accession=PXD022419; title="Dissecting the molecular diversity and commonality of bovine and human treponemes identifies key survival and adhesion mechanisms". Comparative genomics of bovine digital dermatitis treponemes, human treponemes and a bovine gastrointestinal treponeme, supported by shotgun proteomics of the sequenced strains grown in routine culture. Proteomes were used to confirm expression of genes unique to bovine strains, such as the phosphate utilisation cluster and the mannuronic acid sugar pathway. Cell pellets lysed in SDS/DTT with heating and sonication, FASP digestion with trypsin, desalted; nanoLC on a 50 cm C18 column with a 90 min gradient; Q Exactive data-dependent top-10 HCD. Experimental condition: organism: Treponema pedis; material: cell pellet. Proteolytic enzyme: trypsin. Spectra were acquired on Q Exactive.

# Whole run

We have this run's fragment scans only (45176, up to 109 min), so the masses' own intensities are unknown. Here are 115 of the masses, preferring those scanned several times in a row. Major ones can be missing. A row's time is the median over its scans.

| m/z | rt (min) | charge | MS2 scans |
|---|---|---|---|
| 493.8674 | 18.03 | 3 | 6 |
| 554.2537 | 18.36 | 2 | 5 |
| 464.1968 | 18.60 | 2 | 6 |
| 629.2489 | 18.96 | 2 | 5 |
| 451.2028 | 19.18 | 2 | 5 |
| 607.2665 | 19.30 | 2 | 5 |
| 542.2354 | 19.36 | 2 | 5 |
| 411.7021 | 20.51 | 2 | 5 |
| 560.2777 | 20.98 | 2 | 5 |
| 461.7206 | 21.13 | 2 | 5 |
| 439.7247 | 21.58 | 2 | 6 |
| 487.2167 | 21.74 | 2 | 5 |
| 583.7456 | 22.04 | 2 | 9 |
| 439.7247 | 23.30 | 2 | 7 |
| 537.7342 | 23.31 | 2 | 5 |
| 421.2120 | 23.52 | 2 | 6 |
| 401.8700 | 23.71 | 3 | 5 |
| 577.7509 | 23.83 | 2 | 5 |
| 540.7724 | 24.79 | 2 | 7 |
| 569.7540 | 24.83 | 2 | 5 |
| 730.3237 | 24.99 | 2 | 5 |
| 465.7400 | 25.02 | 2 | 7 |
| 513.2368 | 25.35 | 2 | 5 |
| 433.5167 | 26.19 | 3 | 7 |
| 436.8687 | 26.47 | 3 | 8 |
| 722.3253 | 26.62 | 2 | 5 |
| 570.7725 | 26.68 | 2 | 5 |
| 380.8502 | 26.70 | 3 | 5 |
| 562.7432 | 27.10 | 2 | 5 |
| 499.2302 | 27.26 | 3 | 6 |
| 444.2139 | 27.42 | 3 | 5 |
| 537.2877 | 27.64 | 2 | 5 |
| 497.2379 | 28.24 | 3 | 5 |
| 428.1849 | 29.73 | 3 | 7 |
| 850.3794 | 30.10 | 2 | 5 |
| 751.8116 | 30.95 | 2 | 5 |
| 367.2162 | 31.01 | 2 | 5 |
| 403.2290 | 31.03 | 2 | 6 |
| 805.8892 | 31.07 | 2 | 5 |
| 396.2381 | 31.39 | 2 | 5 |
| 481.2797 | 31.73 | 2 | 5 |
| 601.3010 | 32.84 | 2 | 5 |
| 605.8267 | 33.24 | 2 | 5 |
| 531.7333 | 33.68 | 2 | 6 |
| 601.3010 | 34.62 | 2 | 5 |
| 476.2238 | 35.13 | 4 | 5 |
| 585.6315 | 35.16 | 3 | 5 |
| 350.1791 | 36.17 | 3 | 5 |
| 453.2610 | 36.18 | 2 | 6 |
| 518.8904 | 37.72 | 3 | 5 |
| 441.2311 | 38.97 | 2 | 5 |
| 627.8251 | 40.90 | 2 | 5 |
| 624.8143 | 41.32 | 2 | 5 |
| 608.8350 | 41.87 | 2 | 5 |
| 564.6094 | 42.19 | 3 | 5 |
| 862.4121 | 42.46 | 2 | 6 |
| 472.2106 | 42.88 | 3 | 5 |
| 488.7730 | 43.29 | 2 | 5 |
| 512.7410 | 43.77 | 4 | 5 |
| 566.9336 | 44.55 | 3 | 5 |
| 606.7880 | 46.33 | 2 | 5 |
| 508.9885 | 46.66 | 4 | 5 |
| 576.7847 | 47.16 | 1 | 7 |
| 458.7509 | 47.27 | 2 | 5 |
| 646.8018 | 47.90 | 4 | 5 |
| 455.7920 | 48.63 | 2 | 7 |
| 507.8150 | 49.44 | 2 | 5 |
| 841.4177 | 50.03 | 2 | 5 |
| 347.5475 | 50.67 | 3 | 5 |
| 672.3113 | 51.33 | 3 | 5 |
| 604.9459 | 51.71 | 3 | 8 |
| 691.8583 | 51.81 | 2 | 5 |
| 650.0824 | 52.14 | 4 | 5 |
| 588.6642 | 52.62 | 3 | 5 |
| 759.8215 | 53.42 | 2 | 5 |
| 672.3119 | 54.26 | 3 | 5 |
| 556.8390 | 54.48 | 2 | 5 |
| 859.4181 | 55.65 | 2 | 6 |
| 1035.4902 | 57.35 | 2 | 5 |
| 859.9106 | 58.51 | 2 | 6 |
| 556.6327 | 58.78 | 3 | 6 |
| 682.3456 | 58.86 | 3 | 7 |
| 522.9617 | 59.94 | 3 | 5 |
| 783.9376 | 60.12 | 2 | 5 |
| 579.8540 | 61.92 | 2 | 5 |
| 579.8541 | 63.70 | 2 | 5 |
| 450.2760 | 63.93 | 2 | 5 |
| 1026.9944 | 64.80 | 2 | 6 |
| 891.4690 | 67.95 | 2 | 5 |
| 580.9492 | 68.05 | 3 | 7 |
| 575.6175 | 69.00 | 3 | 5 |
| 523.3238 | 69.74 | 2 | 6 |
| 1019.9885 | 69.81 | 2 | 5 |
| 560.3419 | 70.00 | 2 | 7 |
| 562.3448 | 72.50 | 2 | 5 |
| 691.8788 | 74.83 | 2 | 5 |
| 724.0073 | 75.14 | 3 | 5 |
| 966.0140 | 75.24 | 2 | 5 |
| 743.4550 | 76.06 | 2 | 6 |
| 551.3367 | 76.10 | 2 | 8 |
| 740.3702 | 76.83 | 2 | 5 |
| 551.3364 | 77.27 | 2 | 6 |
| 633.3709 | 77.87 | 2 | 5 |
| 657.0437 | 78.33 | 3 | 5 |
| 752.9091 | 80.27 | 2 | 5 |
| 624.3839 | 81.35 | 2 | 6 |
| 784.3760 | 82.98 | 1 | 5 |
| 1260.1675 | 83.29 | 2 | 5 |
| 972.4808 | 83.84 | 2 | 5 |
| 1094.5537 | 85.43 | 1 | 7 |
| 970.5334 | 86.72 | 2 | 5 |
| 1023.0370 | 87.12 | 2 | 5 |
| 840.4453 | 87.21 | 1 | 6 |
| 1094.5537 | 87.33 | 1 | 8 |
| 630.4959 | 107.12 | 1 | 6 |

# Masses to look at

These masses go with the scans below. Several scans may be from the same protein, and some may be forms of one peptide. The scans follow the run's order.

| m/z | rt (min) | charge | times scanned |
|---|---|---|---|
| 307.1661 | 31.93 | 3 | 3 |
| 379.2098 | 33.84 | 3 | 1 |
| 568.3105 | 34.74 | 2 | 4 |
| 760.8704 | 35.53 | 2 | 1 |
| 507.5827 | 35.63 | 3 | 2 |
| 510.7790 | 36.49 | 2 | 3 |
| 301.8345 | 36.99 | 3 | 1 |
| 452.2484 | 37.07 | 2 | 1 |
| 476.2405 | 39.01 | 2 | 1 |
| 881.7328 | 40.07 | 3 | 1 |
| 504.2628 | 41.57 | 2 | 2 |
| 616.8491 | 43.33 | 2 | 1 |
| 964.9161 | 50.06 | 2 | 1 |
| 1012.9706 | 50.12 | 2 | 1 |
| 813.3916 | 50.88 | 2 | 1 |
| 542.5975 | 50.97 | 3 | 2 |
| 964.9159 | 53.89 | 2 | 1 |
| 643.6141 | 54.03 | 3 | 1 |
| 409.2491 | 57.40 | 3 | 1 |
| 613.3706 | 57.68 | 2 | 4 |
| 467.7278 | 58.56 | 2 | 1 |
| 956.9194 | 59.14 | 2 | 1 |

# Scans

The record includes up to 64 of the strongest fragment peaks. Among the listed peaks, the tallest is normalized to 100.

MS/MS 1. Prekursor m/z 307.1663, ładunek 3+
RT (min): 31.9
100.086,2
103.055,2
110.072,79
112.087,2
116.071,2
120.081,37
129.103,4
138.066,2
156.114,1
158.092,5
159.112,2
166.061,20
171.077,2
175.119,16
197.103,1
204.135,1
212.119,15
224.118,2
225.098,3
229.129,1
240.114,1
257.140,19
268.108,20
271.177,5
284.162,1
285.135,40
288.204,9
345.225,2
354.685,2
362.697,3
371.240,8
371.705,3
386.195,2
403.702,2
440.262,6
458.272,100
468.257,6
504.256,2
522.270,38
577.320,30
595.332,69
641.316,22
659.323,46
Peak assignments: 110.072 [imm H] | 112.087 [imm R-NH3] | 120.081 [imm F] | 158.092 [y1-NH3+] | 175.119 [y1+] | 197.103 [int(HS-CO)] | 225.098 [int(HS)] | 257.140 [int(FH-CO)] | 271.177 [y2-NH3+] | 285.135 [int(FH)] | 288.204 [y2+] | 371.240 [y3-CH4SO+] | 371.705 [y6-CH4SO++] | 403.702 [y6++] | 458.272 [y4-CH4SO+] | 504.256 [y4-H2O+] | 522.270 [y4+] | 595.332 [y5-CH4SO+] | 641.316 [y5-H2O+] | 659.323 [y5+]
What it could be:
1. LFHSM(ox)LR (very high)
Protein: (Fe-S)-binding protein (TPE_1245, S5ZU81, Treponema pedis)

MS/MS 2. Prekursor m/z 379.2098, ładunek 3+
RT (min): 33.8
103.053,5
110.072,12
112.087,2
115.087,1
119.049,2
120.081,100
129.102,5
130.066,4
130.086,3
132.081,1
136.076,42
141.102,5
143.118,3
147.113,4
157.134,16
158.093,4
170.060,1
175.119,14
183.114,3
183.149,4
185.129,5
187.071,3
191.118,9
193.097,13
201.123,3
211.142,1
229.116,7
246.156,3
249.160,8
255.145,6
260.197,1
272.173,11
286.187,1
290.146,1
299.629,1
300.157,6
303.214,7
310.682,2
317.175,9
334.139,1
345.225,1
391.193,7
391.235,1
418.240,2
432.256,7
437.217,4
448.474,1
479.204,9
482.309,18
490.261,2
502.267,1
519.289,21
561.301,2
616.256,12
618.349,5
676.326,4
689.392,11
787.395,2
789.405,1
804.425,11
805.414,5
Peak assignments: 112.087 [imm R-NH3] | 120.081 [imm F] | 129.102 [y1-H2O+] | 130.086 [y1-NH3+] | 147.113 [y1+] | 191.118 [a2+] | 286.187 [y2-NH3+] | 300.157 [int(ALD)] | 303.214 [y2+] | 418.240 [y3+] | 502.267 [y4-NH3+] | 519.289 [y4+] | 618.349 [y5+] | 689.392 [y6+] | 787.395 [y7-NH3+] | 804.425 [y7+]
What it could be:
1. FALDAVTDRK (very high)
Protein: (Fe-S)-binding protein (TPE_1245, S5ZU81, Treponema pedis)

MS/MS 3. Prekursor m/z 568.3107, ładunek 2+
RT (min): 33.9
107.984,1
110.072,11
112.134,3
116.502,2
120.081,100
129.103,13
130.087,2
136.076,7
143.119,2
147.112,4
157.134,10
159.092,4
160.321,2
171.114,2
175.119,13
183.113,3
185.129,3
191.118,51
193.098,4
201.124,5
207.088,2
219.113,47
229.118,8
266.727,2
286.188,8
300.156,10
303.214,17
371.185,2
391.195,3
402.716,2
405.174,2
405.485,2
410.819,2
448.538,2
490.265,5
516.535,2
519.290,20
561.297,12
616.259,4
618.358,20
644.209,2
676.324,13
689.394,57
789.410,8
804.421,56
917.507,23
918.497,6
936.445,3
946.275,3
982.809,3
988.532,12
Same neutral mass as scan 2, at another charge and at about the same time. The peaks in common include that scan's y1+, y2+, y4+, y5+, y6+ and y7+.
Peak assignments: 120.081 [imm F] | 129.103 [y1-H2O+] | 130.087 [y1-NH3+] | 143.119 [int(AV-CO)] | 147.112 [y1+] | 157.134 [int(AL-CO)] | 171.114 [int(AV)] | 183.113 [int(VT-H2O)] | 185.129 [int(AL)] | 191.118 [a2+] | 201.124 [int(VT)] | 219.113 [b2+] | 229.118 [int(LD)] | 286.188 [y2-NH3+] | 300.156 [int(ALD)] | 303.214 [y2+] | 402.716 [y7++] | 519.290 [y4+] | 618.358 [y5+] | 689.394 [y6+] | 804.421 [y7+] | 917.507 [y8+] | 988.532 [y9+]
What it could be:
1. FALDAVTDRK (very high)
Protein: (Fe-S)-binding protein (TPE_1245, S5ZU81, Treponema pedis)

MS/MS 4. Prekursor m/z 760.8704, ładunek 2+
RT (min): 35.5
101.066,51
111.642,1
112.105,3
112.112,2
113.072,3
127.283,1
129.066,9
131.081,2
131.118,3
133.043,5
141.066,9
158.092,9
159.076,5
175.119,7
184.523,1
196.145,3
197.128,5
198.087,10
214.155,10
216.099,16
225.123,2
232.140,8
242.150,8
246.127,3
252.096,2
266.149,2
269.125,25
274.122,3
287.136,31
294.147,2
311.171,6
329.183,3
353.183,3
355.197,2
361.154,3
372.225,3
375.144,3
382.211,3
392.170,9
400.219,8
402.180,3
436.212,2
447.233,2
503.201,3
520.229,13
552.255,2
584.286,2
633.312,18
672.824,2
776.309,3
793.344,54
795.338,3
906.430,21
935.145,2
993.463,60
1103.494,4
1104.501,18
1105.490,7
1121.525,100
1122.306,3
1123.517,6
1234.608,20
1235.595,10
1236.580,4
Peak assignments: 131.081 [a2+] | 133.043 [imm C(cam)] | 141.066 [b2-H2O+] | 158.092 [y1-NH3+] | 159.076 [b2+] | 175.119 [y1+] | 198.087 [int(SQ-H2O)] | 214.155 [int(QI-CO)] | 216.099 [int(SQ)] | 232.140 [y2+] | 242.150 [int(QI)] | 246.127 [int(IC(cam)-CO)] | 269.125 [b3-H2O+] | 274.122 [int(IC(cam))] | 287.136 [b3+] | 311.171 [int(SQI-H2O)] | 329.183 [int(SQI)] | 361.154 [int(SIC(cam))] | 372.225 [a4+] | 375.144 [y3-NH3+] | 382.211 [b4-H2O+] | 392.170 [y3+] | 400.219 [b4+] | 402.180 [int(C(cam)LQ)] | 503.201 [y4-NH3+] | 520.229 [y4+] | 552.255 [y9-H2O++] | 633.312 [y5+] | 672.824 [y11-H2O++] | 776.309 [y6-NH3+] | 793.344 [y6+] | 906.430 [y7+] | 993.463 [y8+] | 1104.501 [y9-NH3+] | 1121.525 [y9+] | 1234.608 [y10+]
What it could be:
1. ASQIQSIC(cam)LQC(cam)GR (very high)
Protein: (Fe-S)-binding protein (TPE_1245, S5ZU81, Treponema pedis)

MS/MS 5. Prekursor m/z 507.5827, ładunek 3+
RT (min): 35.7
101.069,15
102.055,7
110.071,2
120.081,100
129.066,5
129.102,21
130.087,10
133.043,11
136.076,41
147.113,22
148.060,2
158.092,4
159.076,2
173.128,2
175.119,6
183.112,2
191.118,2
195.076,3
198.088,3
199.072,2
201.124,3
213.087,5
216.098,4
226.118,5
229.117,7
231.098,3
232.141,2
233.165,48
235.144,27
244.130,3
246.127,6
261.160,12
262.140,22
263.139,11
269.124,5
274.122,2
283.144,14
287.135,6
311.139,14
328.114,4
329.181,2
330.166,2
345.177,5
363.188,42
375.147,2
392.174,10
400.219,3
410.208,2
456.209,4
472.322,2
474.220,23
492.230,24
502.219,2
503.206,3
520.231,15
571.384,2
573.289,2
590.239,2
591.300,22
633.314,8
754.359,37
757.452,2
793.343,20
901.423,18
The same neutral mass as scan 4, in a different charge state and at about the same time. Recurring here: that scan's b3+, b4+, y1+, y2+, y3+, y4+, y5+ and y6+.
Peak assignments: 133.043 [imm C(cam)] | 158.092 [y1-NH3+] | 159.076 [b2+] | 175.119 [y1+] | 232.141 [y2+] | 269.124 [b3-H2O+] | 287.135 [b3+] | 375.147 [y3-NH3+] | 392.174 [y3+] | 400.219 [b4+] | 502.219 [y4-H2O+] | 503.206 [y4-NH3+] | 520.231 [y4+] | 633.314 [y5+] | 793.343 [y6+]
What it could be:
1. ASQIQSIC(cam)LQC(cam)GR (high)
Protein: (Fe-S)-binding protein (TPE_1245, S5ZU81, Treponema pedis)
Looks chimeric with: IFYVETDK [z=2] - 147.113 [y1+] | 261.160 [b2+] | 262.140 [y2+] | 363.188 [y3+] | 492.230 [y4+] | 591.300 [y5+] | 754.359 [y6+]

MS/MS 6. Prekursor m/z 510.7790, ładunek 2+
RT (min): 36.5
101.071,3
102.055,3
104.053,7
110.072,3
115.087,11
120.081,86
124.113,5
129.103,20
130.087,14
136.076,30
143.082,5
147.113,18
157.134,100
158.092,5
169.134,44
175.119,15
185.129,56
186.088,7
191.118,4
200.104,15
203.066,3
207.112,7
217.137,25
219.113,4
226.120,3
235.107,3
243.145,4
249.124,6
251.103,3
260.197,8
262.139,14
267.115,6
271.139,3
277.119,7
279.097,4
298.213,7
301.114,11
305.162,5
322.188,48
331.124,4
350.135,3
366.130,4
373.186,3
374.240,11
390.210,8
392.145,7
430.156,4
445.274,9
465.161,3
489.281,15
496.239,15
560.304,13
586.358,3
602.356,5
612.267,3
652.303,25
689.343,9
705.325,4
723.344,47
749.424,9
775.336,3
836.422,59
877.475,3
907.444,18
Peak assignments: 101.071 [imm Q] | 120.081 [imm F] | 157.134 [a2+] | 158.092 [y1-NH3+] | 175.119 [y1+] | 185.129 [b2+] | 298.213 [b3+] | 305.162 [y2-NH3+] | 322.188 [y2+] | 331.124 [int(SQD)] | 652.303 [y5+] | 705.325 [y6-H2O+] | 723.344 [y6+] | 836.422 [y7+]
What it could be:
1. AILASQDFR (very high)
Protein: (Fe-S)-binding protein (TPE_1245, S5ZU81, Treponema pedis)
Looks chimeric with: IAFEDANIK [z=2] - 147.113 [y1+] | 260.197 [y2+] | 374.240 [y3+] | 445.274 [y4+] | 560.304 [y5+] | 689.343 [y6+]

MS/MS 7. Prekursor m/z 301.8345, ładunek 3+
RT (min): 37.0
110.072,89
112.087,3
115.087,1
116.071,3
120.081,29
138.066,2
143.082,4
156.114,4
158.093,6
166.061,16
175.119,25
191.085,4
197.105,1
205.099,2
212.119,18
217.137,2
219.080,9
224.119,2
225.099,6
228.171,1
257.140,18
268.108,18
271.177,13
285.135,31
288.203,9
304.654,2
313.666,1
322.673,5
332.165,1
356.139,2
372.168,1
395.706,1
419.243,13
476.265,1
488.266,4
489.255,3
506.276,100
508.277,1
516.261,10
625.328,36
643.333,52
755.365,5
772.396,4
Relative to scan 1, the neutral mass is about 16.00 Da lighter. Shared peaks include scan 1's y1+ and y2+. Shifted by that mass, divided by the ion's charge: that scan's y4+ to 506.276, y5+ to 643.333, y6++ to 395.706.
Peak assignments: 110.072 [imm H] | 112.087 [imm R-NH3] | 120.081 [imm F] | 158.093 [y1-NH3+] | 175.119 [y1+] | 191.085 [int(SM-CO)] | 197.105 [int(HS-CO)] | 219.080 [int(SM)] | 225.099 [int(HS)] | 257.140 [int(FH-CO)] | 271.177 [y2-NH3+] | 285.135 [int(FH)] | 288.203 [y2+] | 332.165 [int(SML)] | 356.139 [int(HSM)] | 372.168 [int(FHS)] | 395.706 [y6++] | 419.243 [y3+] | 488.266 [y4-H2O+] | 506.276 [y4+] | 625.328 [y5-H2O+] | 643.333 [y5+] | 772.396 [y6-H2O+]
What it could be:
1. LFHSMLR (very high)
Protein: (Fe-S)-binding protein (TPE_1245, S5ZU81, Treponema pedis)

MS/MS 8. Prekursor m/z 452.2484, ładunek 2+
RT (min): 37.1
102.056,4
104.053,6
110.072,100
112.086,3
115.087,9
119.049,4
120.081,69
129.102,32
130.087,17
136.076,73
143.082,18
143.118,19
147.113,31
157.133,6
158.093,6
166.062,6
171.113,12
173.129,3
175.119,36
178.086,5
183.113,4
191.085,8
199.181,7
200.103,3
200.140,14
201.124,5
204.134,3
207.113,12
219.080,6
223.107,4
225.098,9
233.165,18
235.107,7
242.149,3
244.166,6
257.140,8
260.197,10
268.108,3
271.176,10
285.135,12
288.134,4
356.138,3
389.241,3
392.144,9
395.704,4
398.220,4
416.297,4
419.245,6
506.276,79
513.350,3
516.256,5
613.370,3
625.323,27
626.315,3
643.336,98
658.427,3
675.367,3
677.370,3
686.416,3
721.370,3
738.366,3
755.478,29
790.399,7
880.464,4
The same neutral mass as scan 7, in a different charge state and at about the same time. Recurring here: scan 7's y1+, y3+, y4+, y5+ and y6++.
Peak assignments: 104.053 [imm M] | 110.072 [imm H] | 112.086 [imm R-NH3] | 120.081 [imm F] | 158.093 [y1-NH3+] | 175.119 [y1+] | 191.085 [int(SM-CO)] | 219.080 [int(SM)] | 225.098 [int(HS)] | 233.165 [a2+] | 257.140 [int(FH-CO)] | 271.176 [y2-NH3+] | 285.135 [int(FH)] | 356.138 [int(HSM)] | 395.704 [y6++] | 398.220 [b3+] | 419.245 [y3+] | 506.276 [y4+] | 625.323 [y5-H2O+] | 626.315 [y5-NH3+] | 643.336 [y5+] | 790.399 [y6+]
What it could be:
1. LFHSMLR (high)
Protein: (Fe-S)-binding protein (TPE_1245, S5ZU81, Treponema pedis)
Looks chimeric with: AVAAGMTPLELKR [z=3] - 171.113 [b2+] | 242.149 [b3+] | 416.297 [y3+] | 658.427 [y5+] | 755.478 [y6+]

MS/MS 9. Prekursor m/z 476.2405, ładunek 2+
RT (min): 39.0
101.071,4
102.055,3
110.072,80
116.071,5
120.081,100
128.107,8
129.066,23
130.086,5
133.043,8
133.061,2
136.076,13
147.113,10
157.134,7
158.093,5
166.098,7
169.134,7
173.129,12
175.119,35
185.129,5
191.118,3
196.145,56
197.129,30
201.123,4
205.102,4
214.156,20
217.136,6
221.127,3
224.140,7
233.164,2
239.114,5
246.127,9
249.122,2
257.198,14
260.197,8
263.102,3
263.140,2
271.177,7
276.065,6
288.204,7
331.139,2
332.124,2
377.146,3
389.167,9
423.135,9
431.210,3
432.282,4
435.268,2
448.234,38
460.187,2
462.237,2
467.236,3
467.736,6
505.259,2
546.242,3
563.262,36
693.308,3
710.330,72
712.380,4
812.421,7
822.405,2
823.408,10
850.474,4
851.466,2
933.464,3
Peak assignments: 101.071 [a1+] | 120.081 [imm F] | 133.043 [imm C(cam)] | 158.093 [y1-NH3+] | 175.119 [y1+] | 214.156 [a2+] | 224.140 [b2-H2O+] | 263.102 [int(FD)] | 271.177 [y2-NH3+] | 276.065 [int(DC(cam))] | 288.204 [y2+] | 423.135 [int(FDC(cam))] | 431.210 [y3-NH3+] | 448.234 [y3+] | 467.236 [precursor-H2O++] | 563.262 [y4+] | 693.308 [y5-NH3+] | 710.330 [y5+] | 823.408 [y6+]
What it could be:
1. QIFDC(cam)IR (very high)
Protein: (Fe-S)-binding protein (TPE_1245, S5ZU81, Treponema pedis)

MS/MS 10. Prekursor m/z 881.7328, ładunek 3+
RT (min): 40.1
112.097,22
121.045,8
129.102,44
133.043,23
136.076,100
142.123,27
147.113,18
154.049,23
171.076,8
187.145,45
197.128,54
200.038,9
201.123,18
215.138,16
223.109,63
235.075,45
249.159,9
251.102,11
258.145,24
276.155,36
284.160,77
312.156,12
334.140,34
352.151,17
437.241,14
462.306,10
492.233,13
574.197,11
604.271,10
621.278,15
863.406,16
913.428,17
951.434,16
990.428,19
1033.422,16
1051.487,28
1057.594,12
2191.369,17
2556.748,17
Peak assignments: 129.102 [y1-H2O+] | 133.043 [imm C(cam)] | 136.076 [imm Y] | 147.113 [y1+] | 187.145 [a2+] | 197.128 [b2-H2O+] | 201.123 [int(LS)] | 215.138 [b2+] | 223.109 [int(SY-CO)] | 235.075 [int(SM(ox))] | 251.102 [int(SY)] | 258.145 [y2-H2O+] | 276.155 [y2+] | 284.160 [b3-H2O+] | 334.140 [int(TSY-H2O)] | 352.151 [int(TSY)] | 492.233 [y4+] | 621.278 [y5+] | 863.406 [y7+] | 1051.487 [y9+]
What it could be:
1. ITSYLSM(ox)YTGAC(cam)EVTSNKETDEK (high)
Protein: (Fe-S)-binding protein (TPE_1245, S5ZU81, Treponema pedis)

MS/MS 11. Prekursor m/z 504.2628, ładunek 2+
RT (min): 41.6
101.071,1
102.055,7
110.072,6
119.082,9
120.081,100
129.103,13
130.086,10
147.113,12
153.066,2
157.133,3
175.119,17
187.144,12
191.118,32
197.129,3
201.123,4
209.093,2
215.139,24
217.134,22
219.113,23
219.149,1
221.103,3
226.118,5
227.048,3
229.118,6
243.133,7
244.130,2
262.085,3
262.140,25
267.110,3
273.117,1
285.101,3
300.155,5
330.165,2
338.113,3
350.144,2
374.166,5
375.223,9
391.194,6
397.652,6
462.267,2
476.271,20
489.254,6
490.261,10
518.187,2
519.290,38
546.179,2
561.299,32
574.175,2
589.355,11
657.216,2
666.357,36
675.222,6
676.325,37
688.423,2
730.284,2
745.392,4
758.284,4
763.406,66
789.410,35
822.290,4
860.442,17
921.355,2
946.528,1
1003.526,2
Relative to scan 3, the neutral mass is about 128.10 Da lighter. Recurring here: that scan's b2+. Moved by the same mass: that scan's y2+ to 175.119 (y1+ here), y4+ to 391.194 (y3+ here), y5+ to 490.261 (y4+ here), y6+ to 561.299 (y5+ here), y7+ to 676.325 (y6+ here).
Peak assignments: 120.081 [imm F] | 175.119 [y1+] | 191.118 [a2+] | 201.123 [int(VT)] | 219.113 [b2+] | 229.118 [int(LD)] | 273.117 [y2-NH3+] | 300.155 [int(ALD)] | 374.166 [y3-NH3+] | 391.194 [y3+] | 490.261 [y4+] | 561.299 [y5+] | 676.325 [y6+] | 789.410 [y7+] | 860.442 [y8+]
What it could be:
1. FALDAVTDR (very high)
Protein: (Fe-S)-binding protein (TPE_1245, S5ZU81, Treponema pedis)
Looks chimeric with: TC(cam)M(ox)HEFVLTLDK [z=3] - 147.113 [y1+] | 262.085 [b2+] | 262.140 [y2+] | 375.223 [y3+] | 476.271 [y4+] | 546.179 [b4+] | 589.355 [y5+] | 675.222 [b5+] | 688.423 [y6+] | 822.290 [b6+] | 921.355 [b7+]

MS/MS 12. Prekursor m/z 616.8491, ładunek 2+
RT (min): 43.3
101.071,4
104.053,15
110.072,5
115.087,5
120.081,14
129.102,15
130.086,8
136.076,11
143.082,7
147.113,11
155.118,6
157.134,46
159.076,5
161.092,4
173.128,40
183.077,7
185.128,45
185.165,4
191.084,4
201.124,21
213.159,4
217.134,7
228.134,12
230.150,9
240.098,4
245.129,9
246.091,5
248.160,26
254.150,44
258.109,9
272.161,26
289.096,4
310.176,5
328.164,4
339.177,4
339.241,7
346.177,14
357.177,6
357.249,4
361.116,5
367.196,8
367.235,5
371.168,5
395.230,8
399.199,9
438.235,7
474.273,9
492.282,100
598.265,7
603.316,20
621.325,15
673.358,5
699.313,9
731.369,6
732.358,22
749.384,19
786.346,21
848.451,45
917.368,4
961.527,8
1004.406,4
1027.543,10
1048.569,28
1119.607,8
Peak assignments: 101.071 [imm Q] | 120.081 [imm F] | 129.102 [y1-H2O+] | 130.086 [y1-NH3+] | 147.113 [y1+] | 157.134 [a2+] | 159.076 [int(AS)] | 173.128 [int(SI-CO)] | 185.128 [b2+] | 185.165 [int(IV-CO)] | 201.124 [int(SI)] | 213.159 [int(IV)] | 217.134 [int(PF-CO)] | 228.134 [int(VQ)] | 230.150 [y2-H2O+] | 240.098 [int(QE-H2O)] | 245.129 [int(PF)] | 248.160 [y2+] | 254.150 [b3-H2O+] | 258.109 [int(QE)] | 272.161 [b3+] | 328.164 [int(PFT-H2O)] | 346.177 [int(PFT)] | 357.177 [int(VQE)] | 367.235 [b4-H2O+] | 395.230 [y3+] | 474.273 [y4-H2O+] | 492.282 [y4+] | 603.316 [y5-H2O+] | 621.325 [y5+] | 731.369 [y6-H2O+] | 732.358 [y6-NH3+] | 749.384 [y6+] | 848.451 [y7+] | 1048.569 [y9+] | 1119.607 [y10+]
What it could be:
1. IASIVQEPFTK (very high)
Protein: (Fe-S)-binding protein (TPE_1245, S5ZU81, Treponema pedis)
Looks chimeric with: AQNMDALTSMSTC(cam)AGYK [z=3] - 310.176 [y2+] | 367.196 [y3+] | 438.235 [y4+] | 598.265 [y5+] | 699.313 [y6+] | 786.346 [y7+]

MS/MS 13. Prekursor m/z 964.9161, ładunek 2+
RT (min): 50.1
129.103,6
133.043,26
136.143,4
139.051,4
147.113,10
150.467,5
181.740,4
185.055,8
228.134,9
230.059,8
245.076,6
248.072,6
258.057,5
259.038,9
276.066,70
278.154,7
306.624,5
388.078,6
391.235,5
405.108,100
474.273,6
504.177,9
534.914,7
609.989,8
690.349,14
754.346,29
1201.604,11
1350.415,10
Peak assignments: 129.103 [y1-H2O+] | 133.043 [a1+] | 147.113 [y1+] | 228.134 [int(LN)] | 245.076 [int(DE)] | 248.072 [a2+] | 258.057 [b2-H2O+] | 276.066 [b2+] | 278.154 [y2+] | 391.235 [y3+] | 405.108 [b3+] | 474.273 [y4-CH4SO+] | 504.177 [b4+] | 690.349 [y6-CH4SO+] | 754.346 [y6+]
What it could be:
1. C(cam)DEVC(cam)GGGLNISEM(ox)IMK (high)
Protein: (Fe-S)-binding protein (TPE_1245, S5ZU81, Treponema pedis)

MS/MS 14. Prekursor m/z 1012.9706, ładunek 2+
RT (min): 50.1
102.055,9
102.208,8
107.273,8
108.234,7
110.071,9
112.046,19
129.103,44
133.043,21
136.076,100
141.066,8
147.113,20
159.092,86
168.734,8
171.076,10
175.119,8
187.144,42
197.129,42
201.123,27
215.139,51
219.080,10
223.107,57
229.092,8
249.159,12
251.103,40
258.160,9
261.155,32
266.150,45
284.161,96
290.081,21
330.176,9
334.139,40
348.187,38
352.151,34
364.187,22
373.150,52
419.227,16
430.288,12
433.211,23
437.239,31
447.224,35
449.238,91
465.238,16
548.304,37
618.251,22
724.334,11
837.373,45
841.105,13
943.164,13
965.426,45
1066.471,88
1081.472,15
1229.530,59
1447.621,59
Peak assignments: 102.055 [imm E] | 129.103 [y1-H2O+] | 133.043 [imm C(cam)] | 136.076 [imm Y] | 147.113 [y1+] | 187.144 [a2+] | 197.129 [b2-H2O+] | 201.123 [int(LS)] | 215.139 [b2+] | 219.080 [int(SM)] | 223.107 [int(SY-CO)] | 251.103 [int(SY)] | 261.155 [y2+] | 284.161 [b3-H2O+] | 290.081 [int(C(cam)E)] | 330.176 [y3-H2O+] | 334.139 [int(TSY-H2O)] | 348.187 [y3+] | 352.151 [int(TSY)] | 364.187 [int(SYL)] | 437.239 [a4+] | 447.224 [b4-H2O+] | 449.238 [y4+] | 465.238 [b4+] | 548.304 [y5+] | 837.373 [y7+] | 965.426 [y9+] | 1066.471 [y10+] | 1229.530 [y11+] | 1447.621 [y13+]
What it could be:
1. ITSYLSMYTGAC(cam)EVTSNK (very high)
Protein: (Fe-S)-binding protein (TPE_1245, S5ZU81, Treponema pedis)

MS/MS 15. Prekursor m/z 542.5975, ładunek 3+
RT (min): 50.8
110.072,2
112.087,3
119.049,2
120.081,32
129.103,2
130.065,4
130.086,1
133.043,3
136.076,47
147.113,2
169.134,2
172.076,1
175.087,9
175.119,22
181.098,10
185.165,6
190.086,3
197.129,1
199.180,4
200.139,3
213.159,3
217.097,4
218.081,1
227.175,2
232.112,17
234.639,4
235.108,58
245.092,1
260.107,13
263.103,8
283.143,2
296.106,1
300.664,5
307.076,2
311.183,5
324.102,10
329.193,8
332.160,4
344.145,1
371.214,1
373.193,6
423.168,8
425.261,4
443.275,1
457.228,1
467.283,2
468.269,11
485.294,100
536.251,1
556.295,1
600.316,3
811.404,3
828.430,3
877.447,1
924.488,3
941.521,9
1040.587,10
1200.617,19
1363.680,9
Peak assignments: 112.087 [imm R-NH3] | 120.081 [imm F] | 133.043 [imm C(cam)] | 136.076 [imm Y] | 175.119 [y1+] | 185.165 [int(VI-CO)] | 199.180 [int(IL-CO)] | 213.159 [int(VI)] | 227.175 [int(IL)] | 232.112 [int(C(cam)V-CO)] | 234.639 [y4-NH3++] | 235.108 [a2+] | 245.092 [b2-H2O+] | 260.107 [int(C(cam)V)] | 263.103 [b2+] | 296.106 [int(YC(cam)-CO)] | 300.664 [y5++] | 311.183 [int(PGR)] | 324.102 [int(YC(cam))] | 344.145 [int(LDD)] | 371.214 [y3-NH3+] | 373.193 [int(C(cam)VI)] | 423.168 [int(YC(cam)V)] | 457.228 [int(ILDD)] | 467.283 [y4-H2O+] | 468.269 [y4-NH3+] | 485.294 [y4+] | 536.251 [int(YC(cam)VI)] | 600.316 [y5+] | 811.404 [y7-NH3+] | 828.430 [y7+] | 924.488 [y8-NH3+] | 941.521 [y8+] | 1040.587 [y9+] | 1200.617 [y10+] | 1363.680 [y11+]
What it could be:
1. DFYC(cam)VILDDPGRR (very high)
Protein: (Fe-S)-binding protein (TPE_1245, S5ZU81, Treponema pedis)

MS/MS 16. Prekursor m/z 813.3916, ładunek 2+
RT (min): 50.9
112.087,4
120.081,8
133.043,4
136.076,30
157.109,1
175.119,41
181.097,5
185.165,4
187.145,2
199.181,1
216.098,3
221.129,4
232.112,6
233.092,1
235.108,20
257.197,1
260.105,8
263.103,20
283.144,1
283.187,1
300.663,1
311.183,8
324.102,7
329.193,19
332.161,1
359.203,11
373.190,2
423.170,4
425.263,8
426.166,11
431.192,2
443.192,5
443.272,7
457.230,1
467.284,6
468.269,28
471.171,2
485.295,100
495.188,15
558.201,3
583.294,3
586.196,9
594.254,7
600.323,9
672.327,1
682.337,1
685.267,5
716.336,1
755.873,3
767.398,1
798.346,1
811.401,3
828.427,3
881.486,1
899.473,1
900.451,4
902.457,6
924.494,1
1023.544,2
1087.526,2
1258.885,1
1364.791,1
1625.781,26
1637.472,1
The same neutral mass as scan 15, in a different charge state and at about the same time. Shared peaks include that scan's b2+, y1+, y4+, y5+ and y7+.
Peak assignments: 112.087 [imm R-NH3] | 120.081 [imm F] | 133.043 [imm C(cam)] | 136.076 [imm Y] | 157.109 [y1-H2O+] | 175.119 [y1+] | 232.112 [int(C(cam)V-CO)] | 235.108 [a2+] | 260.105 [int(C(cam)V)] | 263.103 [b2+] | 311.183 [int(PGR)] | 324.102 [int(YC(cam))] | 373.190 [int(C(cam)VI)] | 423.170 [int(YC(cam)V)] | 426.166 [b3+] | 457.230 [int(ILDD)] | 467.284 [y4-H2O+] | 468.269 [y4-NH3+] | 471.171 [int(FYC(cam))] | 485.295 [y4+] | 558.201 [a4+] | 583.294 [y5-NH3+] | 586.196 [b4+] | 600.323 [y5+] | 682.337 [y11++] | 685.267 [b5+] | 755.873 [y12++] | 798.346 [b6+] | 811.401 [y7-NH3+] | 828.427 [y7+] | 924.494 [y8-NH3+] | 1625.781 [precursor+]
What it could be:
1. DFYC(cam)VILDDPGRR (very high)
Protein: (Fe-S)-binding protein (TPE_1245, S5ZU81, Treponema pedis)

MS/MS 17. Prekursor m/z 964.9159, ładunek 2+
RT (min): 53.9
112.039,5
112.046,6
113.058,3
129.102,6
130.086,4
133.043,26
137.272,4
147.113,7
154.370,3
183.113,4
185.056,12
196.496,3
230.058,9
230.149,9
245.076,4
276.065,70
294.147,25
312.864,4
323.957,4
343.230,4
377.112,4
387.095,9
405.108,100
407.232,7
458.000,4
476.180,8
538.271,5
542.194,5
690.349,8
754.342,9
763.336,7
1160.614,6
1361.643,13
The same precursor as scan 13, but 4 min later. A modification may sit on another residue here, which would move the fragments between the two sites. The peaks in common include that scan's b2+, b3+, y1+ and y6+.
Peak assignments: 129.102 [y1-H2O+] | 130.086 [y1-NH3+] | 133.043 [a1+] | 147.113 [y1+] | 230.149 [y2-CH4SO+] | 245.076 [int(DE)] | 276.065 [b2+] | 294.147 [y2+] | 377.112 [a3+] | 387.095 [b3-H2O+] | 405.108 [b3+] | 407.232 [y3+] | 538.271 [y4+] | 690.349 [y6-CH4SO+] | 754.342 [y6+]
What it could be:
1. C(cam)DEVC(cam)GGGLNISEMIM(ox)K (high)
Protein: (Fe-S)-binding protein (TPE_1245, S5ZU81, Treponema pedis)

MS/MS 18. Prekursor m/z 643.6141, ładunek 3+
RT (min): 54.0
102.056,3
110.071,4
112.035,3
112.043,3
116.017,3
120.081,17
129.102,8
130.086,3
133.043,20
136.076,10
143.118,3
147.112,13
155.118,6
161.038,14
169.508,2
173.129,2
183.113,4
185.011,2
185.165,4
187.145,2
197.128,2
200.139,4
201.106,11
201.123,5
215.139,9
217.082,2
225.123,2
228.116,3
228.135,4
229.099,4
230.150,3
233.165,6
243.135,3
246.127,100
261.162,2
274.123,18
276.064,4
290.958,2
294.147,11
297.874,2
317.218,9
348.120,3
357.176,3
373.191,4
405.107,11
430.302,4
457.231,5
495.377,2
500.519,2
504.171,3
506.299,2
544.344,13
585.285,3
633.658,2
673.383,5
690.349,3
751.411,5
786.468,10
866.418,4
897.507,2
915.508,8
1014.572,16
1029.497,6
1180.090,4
Same neutral mass as scan 13, at another charge, but 4 min later. A modification may sit on another residue here, which would move the fragments between the two sites. Shared peaks include that scan's b2+, b3+, b4+ and y1+.
Peak assignments: 102.056 [imm E] | 129.102 [y1-H2O+] | 130.086 [y1-NH3+] | 133.043 [a1+] | 147.112 [y1+] | 230.150 [y2-CH4SO+] | 276.064 [b2+] | 294.147 [y2+] | 405.107 [b3+] | 504.171 [b4+] | 690.349 [y6-CH4SO+]
What it could be:
1. C(cam)DEVC(cam)GGGLNISEMIM(ox)K (high)
2. C(cam)DEVC(cam)GGGLNISEM(ox)IMK (very low)
The doubt is over which residue is modified.
Protein: (Fe-S)-binding protein (TPE_1245, S5ZU81, Treponema pedis)
Looks chimeric with: C(cam)IVELENLGIK [z=2] - 274.123 [b2+] | 317.218 [y3+] | 373.191 [b3+] | 430.302 [y4+] | 544.344 [y5+] | 673.383 [y6+] | 786.468 [y7+] | 915.508 [y8+]

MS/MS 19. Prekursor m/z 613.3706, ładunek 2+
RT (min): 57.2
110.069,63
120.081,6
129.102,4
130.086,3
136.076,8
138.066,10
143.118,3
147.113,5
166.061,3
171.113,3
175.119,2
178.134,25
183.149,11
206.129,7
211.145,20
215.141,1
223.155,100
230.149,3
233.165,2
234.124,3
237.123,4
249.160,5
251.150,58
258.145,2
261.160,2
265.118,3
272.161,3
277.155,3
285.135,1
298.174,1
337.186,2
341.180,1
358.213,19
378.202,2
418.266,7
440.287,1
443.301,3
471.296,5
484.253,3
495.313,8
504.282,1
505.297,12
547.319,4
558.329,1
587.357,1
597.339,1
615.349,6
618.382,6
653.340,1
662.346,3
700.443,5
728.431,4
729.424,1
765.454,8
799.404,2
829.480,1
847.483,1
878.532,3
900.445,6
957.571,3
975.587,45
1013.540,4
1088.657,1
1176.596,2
Peak assignments: 110.069 [imm H] | 120.081 [imm F] | 129.102 [y1-H2O+] | 130.086 [y1-NH3+] | 147.113 [y1+] | 183.149 [int(LP-CO)] | 211.145 [int(LP)] | 215.141 [int(LT)] | 223.155 [a2+] | 230.149 [y2-H2O+] | 233.165 [int(LF-CO)] | 251.150 [b2+] | 258.145 [int(LSG)] | 261.160 [int(LF)] | 272.161 [int(GLT)] | 358.213 [int(PLF)] | 418.266 [y4+] | 471.296 [int(LPLF)] | 505.297 [y5+] | 558.329 [int(PLFLS)] | 615.349 [int(PLFLSG)] | 618.382 [y6+] | 765.454 [y7+] | 847.483 [b8-H2O+] | 878.532 [y8+] | 957.571 [y9-H2O+] | 975.587 [y9+]
What it could be:
1. HLPLFLSGLTK (very high)
Protein: (Fe-S)-binding protein (TPE_1245, S5ZU81, Treponema pedis)
Looks chimeric with: LGLTYLYITHDLSTAR [z=3] - 171.113 [b2+] | 175.119 [y1+] | 547.319 [y5+] | 662.346 [y6+] | 799.404 [y7+] | 1013.540 [y9+] | 1176.596 [y10+]

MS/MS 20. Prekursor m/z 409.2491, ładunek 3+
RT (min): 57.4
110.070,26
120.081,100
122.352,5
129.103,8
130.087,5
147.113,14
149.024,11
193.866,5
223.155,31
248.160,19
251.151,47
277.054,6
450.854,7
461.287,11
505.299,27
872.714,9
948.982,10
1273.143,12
The same neutral mass as scan 19, at another charge and at about the same time. Shared peaks include scan 19's b2+, y1+ and y5+.
Peak assignments: 110.070 [imm H] | 120.081 [imm F] | 129.103 [y1-H2O+] | 130.087 [y1-NH3+] | 147.113 [y1+] | 223.155 [a2+] | 248.160 [y2+] | 251.151 [b2+] | 461.287 [b4+] | 505.299 [y5+]
What it could be:
1. HLPLFLSGLTK (very high)
Protein: (Fe-S)-binding protein (TPE_1245, S5ZU81, Treponema pedis)

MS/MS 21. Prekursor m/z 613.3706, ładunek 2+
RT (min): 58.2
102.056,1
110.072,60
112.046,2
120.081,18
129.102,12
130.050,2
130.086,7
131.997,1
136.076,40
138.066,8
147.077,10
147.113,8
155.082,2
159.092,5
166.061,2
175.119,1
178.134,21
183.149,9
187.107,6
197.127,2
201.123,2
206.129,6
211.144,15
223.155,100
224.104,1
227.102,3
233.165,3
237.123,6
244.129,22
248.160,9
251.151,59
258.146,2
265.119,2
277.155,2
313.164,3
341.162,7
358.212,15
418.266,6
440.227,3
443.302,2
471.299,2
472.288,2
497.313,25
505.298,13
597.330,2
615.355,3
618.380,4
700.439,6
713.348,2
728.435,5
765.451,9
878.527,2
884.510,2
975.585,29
The same precursor as scan 19. Shared peaks include that scan's b2+, y1+, y4+, y5+, y6+, y7+, y8+ and y9+.
Peak assignments: 110.072 [imm H] | 120.081 [imm F] | 129.102 [y1-H2O+] | 130.086 [y1-NH3+] | 147.113 [y1+] | 183.149 [int(LP-CO)] | 201.123 [int(LS)] | 211.144 [int(LP)] | 223.155 [a2+] | 248.160 [y2+] | 251.151 [b2+] | 258.146 [int(LSG)] | 358.212 [int(PLF)] | 418.266 [y4+] | 471.299 [int(LPLF)] | 505.298 [y5+] | 618.380 [y6+] | 765.451 [y7+] | 878.527 [y8+] | 975.585 [y9+]
What it could be:
1. HLPLFLSGLTK (very high)
Protein: (Fe-S)-binding protein (TPE_1245, S5ZU81, Treponema pedis)

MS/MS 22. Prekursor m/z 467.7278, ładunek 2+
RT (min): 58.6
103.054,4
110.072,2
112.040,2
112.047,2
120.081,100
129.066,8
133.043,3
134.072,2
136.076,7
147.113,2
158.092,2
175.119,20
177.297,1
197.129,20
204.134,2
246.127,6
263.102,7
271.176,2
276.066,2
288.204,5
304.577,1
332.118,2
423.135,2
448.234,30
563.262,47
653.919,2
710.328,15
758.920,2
Against scan 9, the neutral mass is about 17.03 Da lighter. The peaks in common include scan 9's y1+, y2+, y3+, y4+ and y5+.
Peak assignments: 112.040 [b1+] | 120.081 [imm F] | 133.043 [imm C(cam)] | 158.092 [y1-NH3+] | 175.119 [y1+] | 197.129 [a2+] | 263.102 [int(FD)] | 271.176 [y2-NH3+] | 276.066 [int(DC(cam))] | 288.204 [y2+] | 423.135 [int(FDC(cam))] | 448.234 [y3+] | 563.262 [y4+] | 710.328 [y5+]
What it could be:
1. (pyro)-QIFDC(cam)IR (very high)
Protein: (Fe-S)-binding protein (TPE_1245, S5ZU81, Treponema pedis)

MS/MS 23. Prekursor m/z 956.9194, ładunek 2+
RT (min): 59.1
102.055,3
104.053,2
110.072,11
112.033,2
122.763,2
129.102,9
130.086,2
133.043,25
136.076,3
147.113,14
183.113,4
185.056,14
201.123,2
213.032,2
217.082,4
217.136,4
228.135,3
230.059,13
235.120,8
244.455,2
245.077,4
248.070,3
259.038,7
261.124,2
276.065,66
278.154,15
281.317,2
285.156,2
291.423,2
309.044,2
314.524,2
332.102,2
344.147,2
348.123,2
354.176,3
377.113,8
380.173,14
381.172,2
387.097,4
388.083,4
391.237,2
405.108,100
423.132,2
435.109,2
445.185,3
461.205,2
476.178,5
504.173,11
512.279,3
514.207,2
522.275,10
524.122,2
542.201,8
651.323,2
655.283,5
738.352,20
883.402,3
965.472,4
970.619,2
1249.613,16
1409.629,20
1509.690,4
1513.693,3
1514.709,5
Compared with scan 17, this peptide measures about 15.99 Da lighter. Recurring here: that scan's b2+, b3+ and y1+. Shifted by that mass: that scan's y2+ to 278.154, y3+ to 391.237, y4+ to 522.275, y6+ to 738.352.
Peak assignments: 102.055 [imm E] | 104.053 [imm M] | 129.102 [y1-H2O+] | 130.086 [y1-NH3+] | 133.043 [a1+] | 147.113 [y1+] | 183.113 [int(IS-H2O)] | 201.123 [int(IS)] | 217.082 [int(SE)] | 228.135 [int(LN)] | 245.077 [int(DE)] | 248.070 [a2+] | 261.124 [y2-NH3+] | 276.065 [b2+] | 278.154 [y2+] | 285.156 [int(GLN)] | 332.102 [int(C(cam)GGG)] | 344.147 [int(DEV)] | 348.123 [int(SEM)] | 377.113 [a3+] | 387.097 [b3-H2O+] | 391.237 [y3+] | 405.108 [b3+] | 461.205 [int(ISEM)] | 476.178 [a4+] | 504.173 [b4+] | 522.275 [y4+] | 651.323 [y5+] | 738.352 [y6+] | 965.472 [y8+] | 1249.613 [y12+]
What it could be:
1. C(cam)DEVC(cam)GGGLNISEMIMK (very high)
Protein: (Fe-S)-binding protein (TPE_1245, S5ZU81, Treponema pedis)

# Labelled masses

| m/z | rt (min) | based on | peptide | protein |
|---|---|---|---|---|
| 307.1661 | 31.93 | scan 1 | LFHSM(ox)LR | (Fe-S)-binding protein (S5ZU81) |
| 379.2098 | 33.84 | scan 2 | FALDAVTDRK | (Fe-S)-binding protein (S5ZU81) |
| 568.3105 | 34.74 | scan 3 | FALDAVTDRK | (Fe-S)-binding protein (S5ZU81) |
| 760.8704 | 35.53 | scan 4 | ASQIQSIC(cam)LQC(cam)GR | (Fe-S)-binding protein (S5ZU81) |
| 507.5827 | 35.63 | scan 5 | ASQIQSIC(cam)LQC(cam)GR | (Fe-S)-binding protein (S5ZU81) |
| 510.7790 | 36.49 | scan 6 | AILASQDFR | (Fe-S)-binding protein (S5ZU81) |
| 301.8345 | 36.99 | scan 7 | LFHSMLR | (Fe-S)-binding protein (S5ZU81) |
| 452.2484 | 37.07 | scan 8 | LFHSMLR | (Fe-S)-binding protein (S5ZU81) |
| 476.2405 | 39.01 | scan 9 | QIFDC(cam)IR | (Fe-S)-binding protein (S5ZU81) |
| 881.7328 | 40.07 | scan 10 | ITSYLSM(ox)YTGAC(cam)EVTSNKETDEK | (Fe-S)-binding protein (S5ZU81) |
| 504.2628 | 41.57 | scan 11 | FALDAVTDR | (Fe-S)-binding protein (S5ZU81) |
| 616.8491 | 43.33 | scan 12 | IASIVQEPFTK | (Fe-S)-binding protein (S5ZU81) |
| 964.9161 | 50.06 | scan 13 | C(cam)DEVC(cam)GGGLNISEM(ox)IMK | (Fe-S)-binding protein (S5ZU81) |
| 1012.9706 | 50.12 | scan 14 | ITSYLSMYTGAC(cam)EVTSNK | (Fe-S)-binding protein (S5ZU81) |
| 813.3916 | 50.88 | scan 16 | DFYC(cam)VILDDPGRR | (Fe-S)-binding protein (S5ZU81) |
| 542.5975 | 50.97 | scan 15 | DFYC(cam)VILDDPGRR | (Fe-S)-binding protein (S5ZU81) |
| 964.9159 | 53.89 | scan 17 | C(cam)DEVC(cam)GGGLNISEMIM(ox)K | (Fe-S)-binding protein (S5ZU81) |
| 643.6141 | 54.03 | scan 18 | C(cam)DEVC(cam)GGGLNISEMIM(ox)K (site uncertain) | (Fe-S)-binding protein (S5ZU81) |
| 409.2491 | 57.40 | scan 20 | HLPLFLSGLTK | (Fe-S)-binding protein (S5ZU81) |
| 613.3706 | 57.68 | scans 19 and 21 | HLPLFLSGLTK | (Fe-S)-binding protein (S5ZU81) |
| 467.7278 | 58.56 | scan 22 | (pyro)-QIFDC(cam)IR | (Fe-S)-binding protein (S5ZU81) |
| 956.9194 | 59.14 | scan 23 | C(cam)DEVC(cam)GGGLNISEMIMK | (Fe-S)-binding protein (S5ZU81) |

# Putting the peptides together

- Scans 1, 2, 3, 4, 5, 6, 7, 8, 9, 10, 11, 12, 13, 14, 15, 16, 17, 18, 19, 20, 21, 22 and 23: 12 peptides of (Fe-S)-binding protein (TPE_1245, S5ZU81, Treponema pedis). These scans cover residues 262-284, 288-316, 358-387, 403-430 and 437-447 of its 718 residues.